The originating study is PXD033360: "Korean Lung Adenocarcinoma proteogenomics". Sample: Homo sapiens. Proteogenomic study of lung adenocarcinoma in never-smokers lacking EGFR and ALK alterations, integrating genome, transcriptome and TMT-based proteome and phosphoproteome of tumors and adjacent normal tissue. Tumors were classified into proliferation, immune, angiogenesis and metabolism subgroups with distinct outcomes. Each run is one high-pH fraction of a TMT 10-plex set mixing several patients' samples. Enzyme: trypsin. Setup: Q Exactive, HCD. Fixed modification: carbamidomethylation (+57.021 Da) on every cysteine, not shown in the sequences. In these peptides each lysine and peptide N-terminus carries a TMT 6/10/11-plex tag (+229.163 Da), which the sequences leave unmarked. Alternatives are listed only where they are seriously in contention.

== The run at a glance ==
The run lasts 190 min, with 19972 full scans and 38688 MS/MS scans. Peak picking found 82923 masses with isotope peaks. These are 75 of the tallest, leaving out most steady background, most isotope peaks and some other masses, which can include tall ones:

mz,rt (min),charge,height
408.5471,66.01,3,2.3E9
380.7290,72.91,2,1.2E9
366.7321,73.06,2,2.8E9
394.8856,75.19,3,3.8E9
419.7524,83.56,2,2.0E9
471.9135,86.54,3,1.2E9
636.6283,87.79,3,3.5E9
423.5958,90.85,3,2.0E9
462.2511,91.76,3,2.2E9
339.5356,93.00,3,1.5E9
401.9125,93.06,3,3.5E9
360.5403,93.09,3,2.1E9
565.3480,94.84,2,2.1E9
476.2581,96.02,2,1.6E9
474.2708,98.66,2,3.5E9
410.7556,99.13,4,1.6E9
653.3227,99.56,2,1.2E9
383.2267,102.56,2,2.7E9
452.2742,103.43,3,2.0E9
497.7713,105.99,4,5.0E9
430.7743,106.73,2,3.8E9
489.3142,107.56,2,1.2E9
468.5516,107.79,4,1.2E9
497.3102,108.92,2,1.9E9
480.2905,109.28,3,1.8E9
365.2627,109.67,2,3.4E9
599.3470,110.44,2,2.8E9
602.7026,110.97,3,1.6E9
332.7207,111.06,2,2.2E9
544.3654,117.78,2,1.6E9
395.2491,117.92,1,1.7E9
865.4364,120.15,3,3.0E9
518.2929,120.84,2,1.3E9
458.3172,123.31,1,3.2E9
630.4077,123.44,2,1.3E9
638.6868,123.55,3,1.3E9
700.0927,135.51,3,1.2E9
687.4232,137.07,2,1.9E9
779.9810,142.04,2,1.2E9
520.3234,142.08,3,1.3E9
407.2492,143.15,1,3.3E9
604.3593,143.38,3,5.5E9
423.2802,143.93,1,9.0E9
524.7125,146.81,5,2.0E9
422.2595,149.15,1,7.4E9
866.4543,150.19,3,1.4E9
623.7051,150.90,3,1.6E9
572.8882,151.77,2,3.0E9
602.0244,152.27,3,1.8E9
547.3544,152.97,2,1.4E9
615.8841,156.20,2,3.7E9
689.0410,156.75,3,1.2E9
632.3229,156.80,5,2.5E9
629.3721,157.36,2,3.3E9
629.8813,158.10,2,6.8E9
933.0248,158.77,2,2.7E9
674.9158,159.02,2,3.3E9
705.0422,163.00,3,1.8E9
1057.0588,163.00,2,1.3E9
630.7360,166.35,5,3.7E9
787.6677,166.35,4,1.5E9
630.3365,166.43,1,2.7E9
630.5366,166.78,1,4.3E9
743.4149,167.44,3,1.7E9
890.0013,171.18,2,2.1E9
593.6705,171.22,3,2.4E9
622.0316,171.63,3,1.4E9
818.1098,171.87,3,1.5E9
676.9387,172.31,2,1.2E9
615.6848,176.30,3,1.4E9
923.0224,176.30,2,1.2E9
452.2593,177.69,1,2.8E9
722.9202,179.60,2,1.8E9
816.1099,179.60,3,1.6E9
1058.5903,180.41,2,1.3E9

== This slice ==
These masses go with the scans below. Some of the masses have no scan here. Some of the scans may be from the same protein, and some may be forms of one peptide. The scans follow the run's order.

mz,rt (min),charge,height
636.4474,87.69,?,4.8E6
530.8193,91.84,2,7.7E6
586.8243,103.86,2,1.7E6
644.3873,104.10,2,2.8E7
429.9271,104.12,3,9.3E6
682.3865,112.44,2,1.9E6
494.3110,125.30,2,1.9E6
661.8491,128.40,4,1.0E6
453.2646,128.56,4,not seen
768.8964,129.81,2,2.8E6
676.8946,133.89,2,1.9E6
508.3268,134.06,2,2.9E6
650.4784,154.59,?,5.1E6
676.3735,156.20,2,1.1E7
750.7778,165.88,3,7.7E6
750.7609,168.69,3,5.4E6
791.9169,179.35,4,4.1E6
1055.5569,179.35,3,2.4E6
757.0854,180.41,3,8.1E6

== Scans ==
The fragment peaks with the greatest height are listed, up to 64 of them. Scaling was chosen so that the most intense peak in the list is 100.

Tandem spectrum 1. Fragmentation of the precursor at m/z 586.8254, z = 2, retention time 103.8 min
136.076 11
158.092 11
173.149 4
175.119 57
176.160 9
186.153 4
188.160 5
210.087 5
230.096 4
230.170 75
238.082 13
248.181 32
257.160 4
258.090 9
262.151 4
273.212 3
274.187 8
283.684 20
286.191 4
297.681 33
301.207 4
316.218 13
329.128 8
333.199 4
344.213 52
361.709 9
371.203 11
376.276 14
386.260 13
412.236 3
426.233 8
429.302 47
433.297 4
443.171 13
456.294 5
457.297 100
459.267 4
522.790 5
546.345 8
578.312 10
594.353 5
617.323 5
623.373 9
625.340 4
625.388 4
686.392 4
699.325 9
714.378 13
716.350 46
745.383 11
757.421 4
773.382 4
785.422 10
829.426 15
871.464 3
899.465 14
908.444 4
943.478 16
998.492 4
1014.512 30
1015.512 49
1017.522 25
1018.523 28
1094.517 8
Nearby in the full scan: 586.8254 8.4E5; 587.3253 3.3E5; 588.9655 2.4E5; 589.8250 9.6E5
Identified fragments: y1-NH3 158.092, y1 175.119, internal-PC-CO 230.096, tag ion 230.170, y2-NH3 257.160, internal-PC 258.090, y2 274.187, a1 316.218, internal-PCA 329.128, b1 344.213, y3-NH3 371.203, a2 429.302, internal-PCAN 443.171, b2 457.297, y4 459.267, prec-NH3²⁺ 578.312, y6-NH3 699.325, b4 714.378, y6 716.350, a5 757.421, b5 785.422, y7 829.426, a6 871.464, b6 899.465
Likeliest peptide: NLPCANVR
Confidence: confident
Other possibilities: n/a
Source protein: Probable ATP-dependent RNA helicase DDX59 (DDX59, Q5T1V6)

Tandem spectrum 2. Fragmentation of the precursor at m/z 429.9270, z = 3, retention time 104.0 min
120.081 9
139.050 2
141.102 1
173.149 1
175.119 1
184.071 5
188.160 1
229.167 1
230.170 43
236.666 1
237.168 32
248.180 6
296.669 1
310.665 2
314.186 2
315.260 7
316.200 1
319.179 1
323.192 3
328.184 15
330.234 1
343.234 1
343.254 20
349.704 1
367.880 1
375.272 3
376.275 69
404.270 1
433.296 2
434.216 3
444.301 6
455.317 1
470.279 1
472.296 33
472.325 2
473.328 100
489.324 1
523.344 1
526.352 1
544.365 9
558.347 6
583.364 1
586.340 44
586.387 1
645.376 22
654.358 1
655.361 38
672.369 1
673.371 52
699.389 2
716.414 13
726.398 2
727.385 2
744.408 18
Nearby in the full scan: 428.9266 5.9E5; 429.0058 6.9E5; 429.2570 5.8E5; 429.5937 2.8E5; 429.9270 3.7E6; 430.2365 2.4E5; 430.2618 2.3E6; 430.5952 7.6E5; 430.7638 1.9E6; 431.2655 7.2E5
Identified fragments: tag ion 230.170, y2²⁺ 237.168, a1 315.260, b1 343.254, y1 376.275, a2 444.301, y2-H2O 455.317, b2 472.296, y2 473.328, y3-H2O 526.352, y3 544.365, a3 558.347, b3 586.340, a4 645.376, b4-H2O 655.361, b4 673.371, a5 716.414, b5-H2O 726.398, b5-NH3 727.385, b5 744.408
Likeliest peptide: LENSAAPK
Confidence: confident
Other possibilities: n/a
Source protein: Splicing factor 3B subunit 2 (SF3B2, Q13435)

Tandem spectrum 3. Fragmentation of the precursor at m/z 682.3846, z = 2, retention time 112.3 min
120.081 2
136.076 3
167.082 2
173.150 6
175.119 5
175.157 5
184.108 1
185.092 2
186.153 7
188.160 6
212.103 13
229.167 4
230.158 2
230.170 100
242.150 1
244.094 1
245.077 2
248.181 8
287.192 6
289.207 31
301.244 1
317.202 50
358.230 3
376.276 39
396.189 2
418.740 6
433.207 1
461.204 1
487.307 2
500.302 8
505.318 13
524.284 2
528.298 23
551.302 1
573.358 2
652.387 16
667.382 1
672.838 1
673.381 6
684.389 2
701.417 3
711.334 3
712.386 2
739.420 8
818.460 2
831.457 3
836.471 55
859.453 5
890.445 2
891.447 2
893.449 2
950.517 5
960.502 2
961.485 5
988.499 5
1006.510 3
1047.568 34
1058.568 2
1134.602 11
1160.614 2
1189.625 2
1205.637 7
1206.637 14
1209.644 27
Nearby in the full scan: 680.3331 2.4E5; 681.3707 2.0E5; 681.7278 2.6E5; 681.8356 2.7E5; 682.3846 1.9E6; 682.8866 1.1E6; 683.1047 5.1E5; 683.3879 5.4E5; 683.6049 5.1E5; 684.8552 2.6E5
Identified fragments: F immonium 120.081, internal-PS-H2O 167.082, internal-PN-CO 184.108, internal-PS 185.092, internal-PN 212.103, tag ion 230.170, a1 289.207, b1 317.202, y1 376.276, internal-PNPS 396.189, y5²⁺ 418.740, internal-PSFE 461.204, y2-H2O 487.307, a3 500.302, y2 505.318, y7²⁺ 524.284, b3 528.298, y3 652.387, prec-H2O²⁺ 673.381, a5 684.389, b5 712.386, y4 739.420, y5-H2O 818.460, a6 831.457, y5 836.471, b6 859.453, y6 950.517, a7 960.502, b7 988.499, y7 1047.568
Likeliest peptide: SPNPSFEK
Confidence: confident
Other possibilities: n/a
Source protein: ATP-dependent RNA helicase DHX29 (DHX29, Q7Z478)

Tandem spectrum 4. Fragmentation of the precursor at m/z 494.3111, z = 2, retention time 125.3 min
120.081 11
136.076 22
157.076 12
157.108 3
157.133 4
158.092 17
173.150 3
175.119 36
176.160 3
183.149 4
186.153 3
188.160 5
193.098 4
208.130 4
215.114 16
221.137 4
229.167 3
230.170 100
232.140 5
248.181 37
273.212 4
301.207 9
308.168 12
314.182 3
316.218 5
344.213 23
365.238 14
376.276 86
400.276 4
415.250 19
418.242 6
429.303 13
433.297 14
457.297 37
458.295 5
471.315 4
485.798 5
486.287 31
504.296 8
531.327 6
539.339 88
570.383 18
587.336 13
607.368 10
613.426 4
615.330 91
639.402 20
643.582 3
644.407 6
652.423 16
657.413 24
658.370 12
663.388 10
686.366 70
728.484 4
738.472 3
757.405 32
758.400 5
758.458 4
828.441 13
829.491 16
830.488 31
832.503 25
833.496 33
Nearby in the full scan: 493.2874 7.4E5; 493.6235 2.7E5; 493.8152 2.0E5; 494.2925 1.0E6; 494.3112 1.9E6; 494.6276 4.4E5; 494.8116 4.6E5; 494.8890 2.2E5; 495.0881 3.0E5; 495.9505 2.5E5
Identified fragments: y1-H2O 157.108, y1-NH3 158.092, y1 175.119, y2-NH3 215.114, tag ion 230.170, y2 232.140, y3-NH3 314.182, a1 316.218, b1 344.213, y4 418.242, a2 429.303, b2 457.297, prec-NH3²⁺ 485.798, y5 531.327, b3 570.383, b4-H2O 639.402, y6 644.407, b4 657.413, b5-H2O 738.472
Likeliest peptide: NLLSVGR
Confidence: confident
Other possibilities: n/a
Source protein: Microtubule-associated serine/threonine-protein kinase 4 (MAST4, O15021) (or a close relative)

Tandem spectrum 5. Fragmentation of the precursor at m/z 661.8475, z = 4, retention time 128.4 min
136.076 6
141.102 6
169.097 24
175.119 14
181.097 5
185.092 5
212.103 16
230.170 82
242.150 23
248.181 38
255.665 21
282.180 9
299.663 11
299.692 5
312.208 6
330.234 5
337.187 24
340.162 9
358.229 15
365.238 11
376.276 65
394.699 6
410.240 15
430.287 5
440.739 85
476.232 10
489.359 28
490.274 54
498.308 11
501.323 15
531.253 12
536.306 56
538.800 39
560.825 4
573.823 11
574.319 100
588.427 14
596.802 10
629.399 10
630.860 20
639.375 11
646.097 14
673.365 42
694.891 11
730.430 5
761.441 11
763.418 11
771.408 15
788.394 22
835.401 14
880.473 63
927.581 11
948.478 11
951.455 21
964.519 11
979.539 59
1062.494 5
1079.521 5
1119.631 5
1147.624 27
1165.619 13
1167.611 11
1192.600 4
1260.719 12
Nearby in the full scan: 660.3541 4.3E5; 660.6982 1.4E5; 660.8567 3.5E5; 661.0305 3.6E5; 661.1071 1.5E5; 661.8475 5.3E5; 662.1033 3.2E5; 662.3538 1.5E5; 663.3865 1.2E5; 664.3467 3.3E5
Identified fragments: Y immonium 136.076, tag ion 230.170, internal-PAL 282.180, a1 330.234, y3²⁺ 337.187, b1 358.229, y1 376.276, y4²⁺ 394.699, internal-PALQ 410.240, y5²⁺ 476.232, y6-H2O²⁺ 531.253, y2 536.306, a3 574.319, y7²⁺ 596.802, y3 673.365, y4 788.394, b7-CH4SO 880.473, y5 951.455, b8-CH4SO 979.539, y6-NH3 1062.494, y6 1079.521, b10-CH4SO 1147.624, y7 1192.600, b11-CH4SO 1260.719
Likeliest peptide: QM[Oxidation]PIGGDVPALQLQYDHCK
Confidence: fairly confident
Other possibilities: n/a
Source protein: Utrophin (UTRN, P46939)

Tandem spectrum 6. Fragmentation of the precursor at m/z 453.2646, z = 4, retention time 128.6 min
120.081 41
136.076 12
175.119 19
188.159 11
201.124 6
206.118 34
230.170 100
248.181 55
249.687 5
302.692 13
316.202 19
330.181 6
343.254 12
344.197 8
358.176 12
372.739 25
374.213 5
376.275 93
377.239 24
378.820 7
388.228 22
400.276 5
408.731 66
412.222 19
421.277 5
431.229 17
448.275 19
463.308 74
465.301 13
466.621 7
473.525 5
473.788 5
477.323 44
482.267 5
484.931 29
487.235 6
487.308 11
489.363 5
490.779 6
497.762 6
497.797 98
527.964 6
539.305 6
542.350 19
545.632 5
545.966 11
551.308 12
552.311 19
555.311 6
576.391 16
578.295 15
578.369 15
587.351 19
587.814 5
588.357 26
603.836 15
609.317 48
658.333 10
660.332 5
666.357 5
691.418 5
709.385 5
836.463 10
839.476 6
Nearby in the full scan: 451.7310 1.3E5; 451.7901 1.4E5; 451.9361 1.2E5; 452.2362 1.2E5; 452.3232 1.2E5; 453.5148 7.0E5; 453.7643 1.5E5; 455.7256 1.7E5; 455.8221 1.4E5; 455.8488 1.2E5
Identified fragments: F immonium 120.081, internal-IS 201.124, tag ion 230.170, b3²⁺ 302.692, y1 376.275, b1 377.239, b5²⁺ 408.731, b8³⁺ 412.222, b2 448.275, y2 463.308, b6²⁺ 482.267, y6²⁺ 497.797, b7-H2O²⁺ 551.308, y7²⁺ 555.311, y3 576.391, b3-NH3 587.351, y8²⁺ 603.836, b8-NH3²⁺ 609.317, y4 691.418
Likeliest peptide: FARPDFRDISK
Confidence: confident
Other possibilities: n/a
Source protein: PRA1 family protein 3 (ARL6IP5, O75915)

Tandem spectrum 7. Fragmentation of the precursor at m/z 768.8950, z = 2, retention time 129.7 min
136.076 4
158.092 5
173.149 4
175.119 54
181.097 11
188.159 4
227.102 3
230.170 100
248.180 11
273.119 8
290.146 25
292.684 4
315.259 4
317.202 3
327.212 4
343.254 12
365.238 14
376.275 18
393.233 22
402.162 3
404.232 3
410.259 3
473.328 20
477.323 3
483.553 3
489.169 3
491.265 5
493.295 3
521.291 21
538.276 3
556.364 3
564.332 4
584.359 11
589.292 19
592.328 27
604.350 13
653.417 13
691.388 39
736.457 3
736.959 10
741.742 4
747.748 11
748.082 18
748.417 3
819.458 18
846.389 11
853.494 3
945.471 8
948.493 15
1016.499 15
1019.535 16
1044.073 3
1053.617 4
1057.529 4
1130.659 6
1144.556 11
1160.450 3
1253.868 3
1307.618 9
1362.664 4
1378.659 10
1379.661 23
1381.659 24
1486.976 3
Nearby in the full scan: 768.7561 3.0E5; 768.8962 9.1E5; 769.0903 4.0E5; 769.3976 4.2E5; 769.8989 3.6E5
Identified fragments: Y immonium 136.076, y1-NH3 158.092, y1 175.119, tag ion 230.170, y2-NH3 273.119, y2 290.146, a1 365.238, b1 393.233, y3-NH3 402.162, a2 493.295, b2 521.291, a3 564.332, y5 589.292, b3 592.328, b5 819.458, y7 846.389, y8 945.471, b6 948.493, y9 1016.499, b7 1019.535, y10 1144.556, b10 1362.664
Likeliest peptide: YQAVQEAVEDR
Confidence: confident
Other possibilities: n/a
Source protein: Utrophin (UTRN, P46939)

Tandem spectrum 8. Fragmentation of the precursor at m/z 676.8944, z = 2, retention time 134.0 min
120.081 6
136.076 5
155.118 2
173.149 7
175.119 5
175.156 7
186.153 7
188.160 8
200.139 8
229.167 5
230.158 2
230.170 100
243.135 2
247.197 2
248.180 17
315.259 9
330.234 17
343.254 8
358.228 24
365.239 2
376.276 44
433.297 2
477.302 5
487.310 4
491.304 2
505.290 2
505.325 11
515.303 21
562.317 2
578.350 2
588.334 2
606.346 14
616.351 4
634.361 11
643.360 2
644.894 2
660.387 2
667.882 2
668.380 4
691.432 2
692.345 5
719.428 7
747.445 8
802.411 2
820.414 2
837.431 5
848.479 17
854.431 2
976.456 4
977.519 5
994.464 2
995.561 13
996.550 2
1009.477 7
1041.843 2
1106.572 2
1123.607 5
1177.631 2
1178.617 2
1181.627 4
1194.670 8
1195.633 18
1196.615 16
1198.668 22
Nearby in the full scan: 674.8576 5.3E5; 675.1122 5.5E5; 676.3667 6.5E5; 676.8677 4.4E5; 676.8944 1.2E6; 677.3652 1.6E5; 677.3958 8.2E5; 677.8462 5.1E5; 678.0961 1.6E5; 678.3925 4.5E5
Identified fragments: F immonium 120.081, tag ion 230.170, a1 330.234, b1 358.228, y1 376.276, a2 477.302, y2-H2O 487.310, a3 578.350, b3-H2O 588.334, b3 606.346, y3-H2O 616.351, y3 634.361, prec-NH3²⁺ 668.380, a4 691.432, b4 719.428, y4 747.445, b5 848.479, b6 977.519, y6 995.561
Likeliest peptide: QFTLEEK
Confidence: confident
Other possibilities: n/a
Source protein: Nucleosome-remodeling factor subunit BPTF (BPTF, Q12830)

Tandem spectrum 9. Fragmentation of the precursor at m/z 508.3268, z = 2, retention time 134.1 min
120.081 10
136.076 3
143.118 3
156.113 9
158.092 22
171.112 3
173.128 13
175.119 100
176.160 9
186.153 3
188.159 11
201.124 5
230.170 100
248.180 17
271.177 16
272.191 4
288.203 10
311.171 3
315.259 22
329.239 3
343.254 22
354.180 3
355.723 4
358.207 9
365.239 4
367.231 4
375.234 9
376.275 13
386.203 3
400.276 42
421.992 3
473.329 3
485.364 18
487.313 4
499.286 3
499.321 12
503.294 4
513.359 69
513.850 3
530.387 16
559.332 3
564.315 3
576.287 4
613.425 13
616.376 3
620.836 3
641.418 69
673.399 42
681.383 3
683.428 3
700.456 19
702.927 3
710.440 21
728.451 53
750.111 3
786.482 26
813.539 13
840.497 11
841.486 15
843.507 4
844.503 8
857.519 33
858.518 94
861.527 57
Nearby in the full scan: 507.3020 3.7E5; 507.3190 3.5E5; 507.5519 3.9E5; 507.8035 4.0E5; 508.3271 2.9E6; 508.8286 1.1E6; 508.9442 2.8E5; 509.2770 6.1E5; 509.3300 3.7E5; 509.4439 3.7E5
Identified fragments: internal-GL-CO 143.118, y1-NH3 158.092, internal-GL 171.112, internal-SL-CO 173.128, y1 175.119, internal-SL 201.124, tag ion 230.170, y2-NH3 271.177, y2 288.203, a1 315.259, b1 343.254, y3-NH3 358.207, y3 375.234, internal-GLQS 386.203, b2 400.276, a3 485.364, prec-H2O²⁺ 499.321, y4 503.294, b3 513.359, a4 613.425, y5 616.376, b4 641.418, y6 673.399, a5 700.456, b5-H2O 710.440, b5 728.451
Likeliest peptide: LGLQSLR
Confidence: confident
Other possibilities: n/a
Source protein: ADP-ribosylation factor 4 (ARF4, P18085)

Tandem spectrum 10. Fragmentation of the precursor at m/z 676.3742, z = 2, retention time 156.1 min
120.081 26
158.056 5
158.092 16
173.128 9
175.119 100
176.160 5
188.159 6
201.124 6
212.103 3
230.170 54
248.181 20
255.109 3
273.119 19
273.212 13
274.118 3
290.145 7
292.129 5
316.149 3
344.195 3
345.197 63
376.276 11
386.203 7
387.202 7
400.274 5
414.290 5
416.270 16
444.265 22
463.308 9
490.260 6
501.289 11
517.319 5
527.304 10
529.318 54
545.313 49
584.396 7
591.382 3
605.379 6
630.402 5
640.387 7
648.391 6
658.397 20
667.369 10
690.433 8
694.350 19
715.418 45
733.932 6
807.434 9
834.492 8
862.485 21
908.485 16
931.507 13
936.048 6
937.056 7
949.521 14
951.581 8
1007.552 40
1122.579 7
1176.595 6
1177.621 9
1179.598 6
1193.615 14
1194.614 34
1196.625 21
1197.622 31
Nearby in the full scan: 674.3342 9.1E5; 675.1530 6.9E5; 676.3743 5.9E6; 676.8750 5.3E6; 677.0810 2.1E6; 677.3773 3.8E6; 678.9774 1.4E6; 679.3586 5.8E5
Identified fragments: F immonium 120.081, y1-NH3 158.092, internal-VT-CO 173.128, y1 175.119, internal-VT 201.124, tag ion 230.170, y2-NH3 273.119, internal-GFS-H2O 274.118, y2 290.145, internal-GFS 292.129, internal-SLD 316.149, b1 345.197, y3-NH3 386.203, a2 416.270, b2 444.265, y4 490.260, a3 517.319, b3-H2O 527.304, b3 545.313, a4 630.402, b4-H2O 640.387, b4 658.397, prec-H2O²⁺ 667.369, y6 694.350, b5 715.418, y7 807.434, a6 834.492, b6 862.485, y8 908.485, b7-H2O 931.507, b7 949.521, y9 1007.552, b9 1177.621
Likeliest peptide: DVTIGFSLDR
Confidence: confident
Other possibilities: n/a
Source protein: Protein GPR107 (GPR107, Q5VW38)

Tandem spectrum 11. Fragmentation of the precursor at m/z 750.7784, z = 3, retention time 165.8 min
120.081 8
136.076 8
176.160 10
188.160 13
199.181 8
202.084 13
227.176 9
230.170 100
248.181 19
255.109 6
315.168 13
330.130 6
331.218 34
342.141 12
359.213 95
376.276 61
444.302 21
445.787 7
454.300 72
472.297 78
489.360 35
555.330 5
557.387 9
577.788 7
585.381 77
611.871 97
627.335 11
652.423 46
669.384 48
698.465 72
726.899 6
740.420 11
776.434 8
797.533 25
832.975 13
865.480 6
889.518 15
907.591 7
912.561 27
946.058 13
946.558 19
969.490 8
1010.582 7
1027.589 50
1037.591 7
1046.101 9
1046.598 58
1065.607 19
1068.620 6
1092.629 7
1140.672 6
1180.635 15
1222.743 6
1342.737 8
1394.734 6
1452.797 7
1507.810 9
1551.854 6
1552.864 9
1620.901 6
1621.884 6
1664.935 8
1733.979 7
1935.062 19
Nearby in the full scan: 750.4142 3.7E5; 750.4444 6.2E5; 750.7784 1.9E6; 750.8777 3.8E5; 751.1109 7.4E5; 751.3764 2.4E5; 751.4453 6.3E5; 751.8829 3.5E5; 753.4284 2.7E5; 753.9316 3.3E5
Identified fragments: Y immonium 136.076, internal-II-CO 199.181, internal-II 227.176, tag ion 230.170, internal-VDD 330.130, a1 331.218, b1 359.213, y1 376.276, a2 444.302, y5-NH3²⁺ 445.787, y5²⁺ 454.300, b2 472.297, y2 489.360, y7²⁺ 555.330, a3 557.387, b3 585.381, y8²⁺ 611.871, y3 652.423, y9²⁺ 669.384, b4 698.465, y10²⁺ 726.899, y11²⁺ 776.434, b5 797.533, y12²⁺ 832.975, y13²⁺ 889.518, y5 907.591, b6 912.561, y14²⁺ 946.058, y14²⁺+i 946.558, b7 1027.589, y7-NH3 1092.629, b8 1140.672, y8 1222.743, b10 1342.737, y10 1452.797, y11 1551.854, y11+i 1552.864, y12 1664.935
Likeliest peptide: EIILVDDLSDRVYLK at M+1
Confidence: confident
Other possibilities: n/a
Source protein: Polypeptide N-acetylgalactosaminyltransferase 4 (GALNT4, Q8N4A0)

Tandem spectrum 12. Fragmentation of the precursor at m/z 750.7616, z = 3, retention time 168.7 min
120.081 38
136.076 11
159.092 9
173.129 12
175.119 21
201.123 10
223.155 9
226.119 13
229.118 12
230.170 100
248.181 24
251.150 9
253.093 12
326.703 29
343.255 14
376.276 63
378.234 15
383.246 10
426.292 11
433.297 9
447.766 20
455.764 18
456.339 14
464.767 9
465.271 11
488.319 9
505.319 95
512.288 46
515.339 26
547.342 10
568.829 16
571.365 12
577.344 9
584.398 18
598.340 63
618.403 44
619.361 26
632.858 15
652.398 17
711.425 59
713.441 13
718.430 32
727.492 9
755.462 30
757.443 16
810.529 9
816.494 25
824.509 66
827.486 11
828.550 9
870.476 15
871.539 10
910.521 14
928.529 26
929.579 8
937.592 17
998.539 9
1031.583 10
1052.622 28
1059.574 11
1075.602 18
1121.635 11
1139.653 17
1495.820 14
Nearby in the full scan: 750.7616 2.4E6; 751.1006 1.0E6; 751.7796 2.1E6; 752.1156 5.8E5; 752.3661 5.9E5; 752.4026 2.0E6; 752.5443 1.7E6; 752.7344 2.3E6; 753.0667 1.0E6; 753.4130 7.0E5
Identified fragments: tag ion 230.170, y1 376.276, y4²⁺ 378.234, b2 426.292, y2 505.319, b4 598.340, y3 618.403, b5 711.425, y4 755.462, b6 824.509, b7 937.592, y6 998.539, b8 1052.622, b9-H2O 1121.635, b9 1139.653, b12 1495.820
Likeliest peptide: PVGDLLIDSLQDHIEK
Confidence: leaning
Other possibilities: PVGDLLIDSLQDHLEK (doubtful)
The sequence fits with Ile and with Leu.
Source protein: Utrophin (UTRN, P46939) (or a close relative)

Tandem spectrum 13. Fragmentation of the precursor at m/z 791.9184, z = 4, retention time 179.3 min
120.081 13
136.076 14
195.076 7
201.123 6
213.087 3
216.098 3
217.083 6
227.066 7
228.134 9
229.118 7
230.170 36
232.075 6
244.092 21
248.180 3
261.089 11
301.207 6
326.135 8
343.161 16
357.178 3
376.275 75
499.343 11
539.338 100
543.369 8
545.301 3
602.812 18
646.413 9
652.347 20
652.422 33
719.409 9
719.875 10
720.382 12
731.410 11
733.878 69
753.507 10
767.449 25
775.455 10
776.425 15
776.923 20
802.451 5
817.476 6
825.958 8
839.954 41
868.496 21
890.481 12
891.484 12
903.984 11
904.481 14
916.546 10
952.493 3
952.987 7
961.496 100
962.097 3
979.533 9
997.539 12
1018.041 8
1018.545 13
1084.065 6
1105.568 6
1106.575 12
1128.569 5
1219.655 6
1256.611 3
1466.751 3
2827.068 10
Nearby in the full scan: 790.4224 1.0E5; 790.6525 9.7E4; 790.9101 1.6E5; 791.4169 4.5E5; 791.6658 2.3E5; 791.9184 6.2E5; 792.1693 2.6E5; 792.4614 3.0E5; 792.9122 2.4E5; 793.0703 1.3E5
Identified fragments: Y immonium 136.076, internal-DL-CO 201.123, internal-QD-CO 216.098, internal-TD 217.083, internal-VQ 228.134, internal-DL 229.118, tag ion 230.170, internal-QD 244.092, internal-ME 261.089, b1 301.207, internal-VQD 343.161, internal-QDL 357.178, y1 376.275, y2 539.338, b8²⁺ 545.301, b9²⁺ 602.812, b10²⁺ 652.347, y3 652.422, b5 731.410, b11²⁺ 733.878, y4 767.449, b6 802.451, b13²⁺ 839.954, y5 868.496, b14²⁺ 903.984, b14²⁺+i 904.481, b15-H2O²⁺ 952.493, b15-NH3²⁺ 952.987, b15²⁺ 961.496, y6-H2O 979.533, y6 997.539, b16²⁺ 1018.041, b16²⁺+i 1018.545, y16-H2O²⁺ 1106.575, y7 1128.569, b11 1466.751
Likeliest peptide: ASTLEAMRDVYIVQDLMETDLYK at M+2
Confidence: confident
Other possibilities: n/a
Source protein: Mitogen-activated protein kinase 3 (MAPK3, P27361)

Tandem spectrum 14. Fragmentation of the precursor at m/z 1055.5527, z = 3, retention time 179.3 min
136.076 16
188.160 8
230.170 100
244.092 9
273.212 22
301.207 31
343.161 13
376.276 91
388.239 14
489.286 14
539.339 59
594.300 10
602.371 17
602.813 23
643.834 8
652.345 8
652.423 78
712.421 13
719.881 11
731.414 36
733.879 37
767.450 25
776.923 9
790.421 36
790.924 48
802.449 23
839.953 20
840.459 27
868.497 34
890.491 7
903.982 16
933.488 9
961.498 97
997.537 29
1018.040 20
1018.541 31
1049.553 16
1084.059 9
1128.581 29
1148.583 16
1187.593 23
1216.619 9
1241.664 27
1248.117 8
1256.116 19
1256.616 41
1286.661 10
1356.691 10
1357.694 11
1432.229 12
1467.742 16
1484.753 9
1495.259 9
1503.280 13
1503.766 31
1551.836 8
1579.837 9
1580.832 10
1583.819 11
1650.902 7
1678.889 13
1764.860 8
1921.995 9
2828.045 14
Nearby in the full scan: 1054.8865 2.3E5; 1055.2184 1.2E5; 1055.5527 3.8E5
Identified fragments: Y immonium 136.076, tag ion 230.170, internal-QD 244.092, a1 273.212, b1 301.207, internal-VQD 343.161, y1 376.276, b2 388.239, b3 489.286, y2 539.339, b9-NH3²⁺ 594.300, b4 602.371, b9²⁺ 602.813, b10-NH3²⁺ 643.834, b10²⁺ 652.345, y3 652.423, b5 731.414, b11²⁺ 733.879, y4 767.450, b12²⁺ 790.421, b12²⁺+i 790.924, b6 802.449, b13²⁺ 839.953, b13²⁺+i 840.459, y5 868.497, b14²⁺ 903.982, b7 933.488, b15²⁺ 961.498, y6 997.537, b16²⁺ 1018.040, b16²⁺+i 1018.541, y7 1128.581, b9-NH3 1187.593, y18²⁺ 1216.619, y8 1241.664, b20²⁺ 1256.116, b20²⁺+i 1256.616, b10-NH3 1286.661, y9 1356.691, y9+i 1357.694, y10 1484.753, a12 1551.836, b12 1579.837, b12+i 1580.832, y11 1583.819, a13 1650.902, b13 1678.889, b15 1921.995
Likeliest peptide: ASTLEAMRDVYIVQDLMETDLYK at M+2
Confidence: confident
Other possibilities: n/a
Source protein: Mitogen-activated protein kinase 3 (MAPK3, P27361)

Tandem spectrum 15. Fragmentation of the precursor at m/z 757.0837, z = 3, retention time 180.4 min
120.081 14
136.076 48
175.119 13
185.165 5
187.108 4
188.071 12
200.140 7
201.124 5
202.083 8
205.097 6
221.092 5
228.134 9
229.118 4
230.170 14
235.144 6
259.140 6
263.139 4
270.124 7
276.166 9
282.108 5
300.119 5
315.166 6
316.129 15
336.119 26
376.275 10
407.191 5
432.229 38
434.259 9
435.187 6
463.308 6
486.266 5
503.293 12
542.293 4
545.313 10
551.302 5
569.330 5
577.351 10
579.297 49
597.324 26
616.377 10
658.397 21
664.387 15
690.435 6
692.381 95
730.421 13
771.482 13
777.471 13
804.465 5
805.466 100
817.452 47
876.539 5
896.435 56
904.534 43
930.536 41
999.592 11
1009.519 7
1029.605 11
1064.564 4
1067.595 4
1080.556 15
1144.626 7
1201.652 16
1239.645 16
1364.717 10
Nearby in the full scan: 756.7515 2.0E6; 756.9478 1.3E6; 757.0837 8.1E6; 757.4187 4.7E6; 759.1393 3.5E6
Identified fragments: F immonium 120.081, Y immonium 136.076, y1 175.119, internal-NI-CO 200.140, internal-IS 201.124, internal-SN 202.083, internal-YG 221.092, internal-NI 228.134, tag ion 230.170, internal-VY-CO 235.144, y2-NH3 259.140, internal-VY 263.139, y2 276.166, internal-ISN 315.166, internal-YGD 336.119, b2 432.229, internal-VYGD 435.187, y4-NH3 486.266, y4 503.293, a3 551.302, b3 579.297, y5 616.377, a4 664.387, b4 692.381, y6 730.421, a5 777.471, b5 805.466, y7 817.452, a6 876.539, b6 904.534, y8 930.536, y9 1029.605, b7 1067.595, y10 1144.626, y11 1201.652, b9 1239.645, y12 1364.717
Likeliest peptide: SDFLLVYGDVISNINITR at M+1
Confidence: confident
Other possibilities: n/a
Source protein: Translation initiation factor eIF2B subunit epsilon (EIF2B5, Q13144)

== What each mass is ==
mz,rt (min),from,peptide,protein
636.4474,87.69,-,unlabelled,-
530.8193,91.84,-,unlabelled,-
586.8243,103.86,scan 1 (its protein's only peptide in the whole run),NLPCANVR,DDX59 (rests on one peptide)
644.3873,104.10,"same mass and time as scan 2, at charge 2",LENSAAPK,SF3B2
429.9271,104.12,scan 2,LENSAAPK,SF3B2
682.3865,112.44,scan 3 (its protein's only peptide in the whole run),SPNPSFEK,DHX29 (rests on one peptide)
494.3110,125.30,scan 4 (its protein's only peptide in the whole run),NLLSVGR,MAST4 (or a close relative) (rests on one peptide)
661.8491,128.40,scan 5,QM[Oxidation]PIGGDVPALQLQYDHCK,UTRN
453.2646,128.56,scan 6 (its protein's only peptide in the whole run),FARPDFRDISK,ARL6IP5 (rests on one peptide)
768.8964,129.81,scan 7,YQAVQEAVEDR,UTRN
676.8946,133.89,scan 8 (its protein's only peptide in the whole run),QFTLEEK,BPTF (rests on one peptide)
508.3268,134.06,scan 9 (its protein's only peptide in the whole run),LGLQSLR,ARF4 (rests on one peptide)
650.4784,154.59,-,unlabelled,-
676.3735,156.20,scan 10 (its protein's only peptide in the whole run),DVTIGFSLDR,GPR107 (rests on one peptide)
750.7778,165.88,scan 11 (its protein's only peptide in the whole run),EIILVDDLSDRVYLK at M+1,GALNT4 (rests on one peptide)
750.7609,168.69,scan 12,PVGDLLIDSLQDHIEK (I or L uncertain),UTRN (or a close relative)
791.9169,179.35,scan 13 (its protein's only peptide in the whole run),ASTLEAMRDVYIVQDLMETDLYK at M+2,MAPK3 (rests on one peptide)
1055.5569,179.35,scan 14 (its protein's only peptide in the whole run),ASTLEAMRDVYIVQDLMETDLYK at M+2,MAPK3 (rests on one peptide)
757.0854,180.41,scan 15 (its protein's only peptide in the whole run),SDFLLVYGDVISNINITR at M+1,EIF2B5 (rests on one peptide)

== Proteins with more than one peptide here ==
- Scans 5, 7 and 12: 3 peptides of Utrophin (UTRN, P46939). These scans cover residues 886-896, 2585-2603 and 2719-2734 of its 3433 residues. 1 of the peptides could also come from a close relative.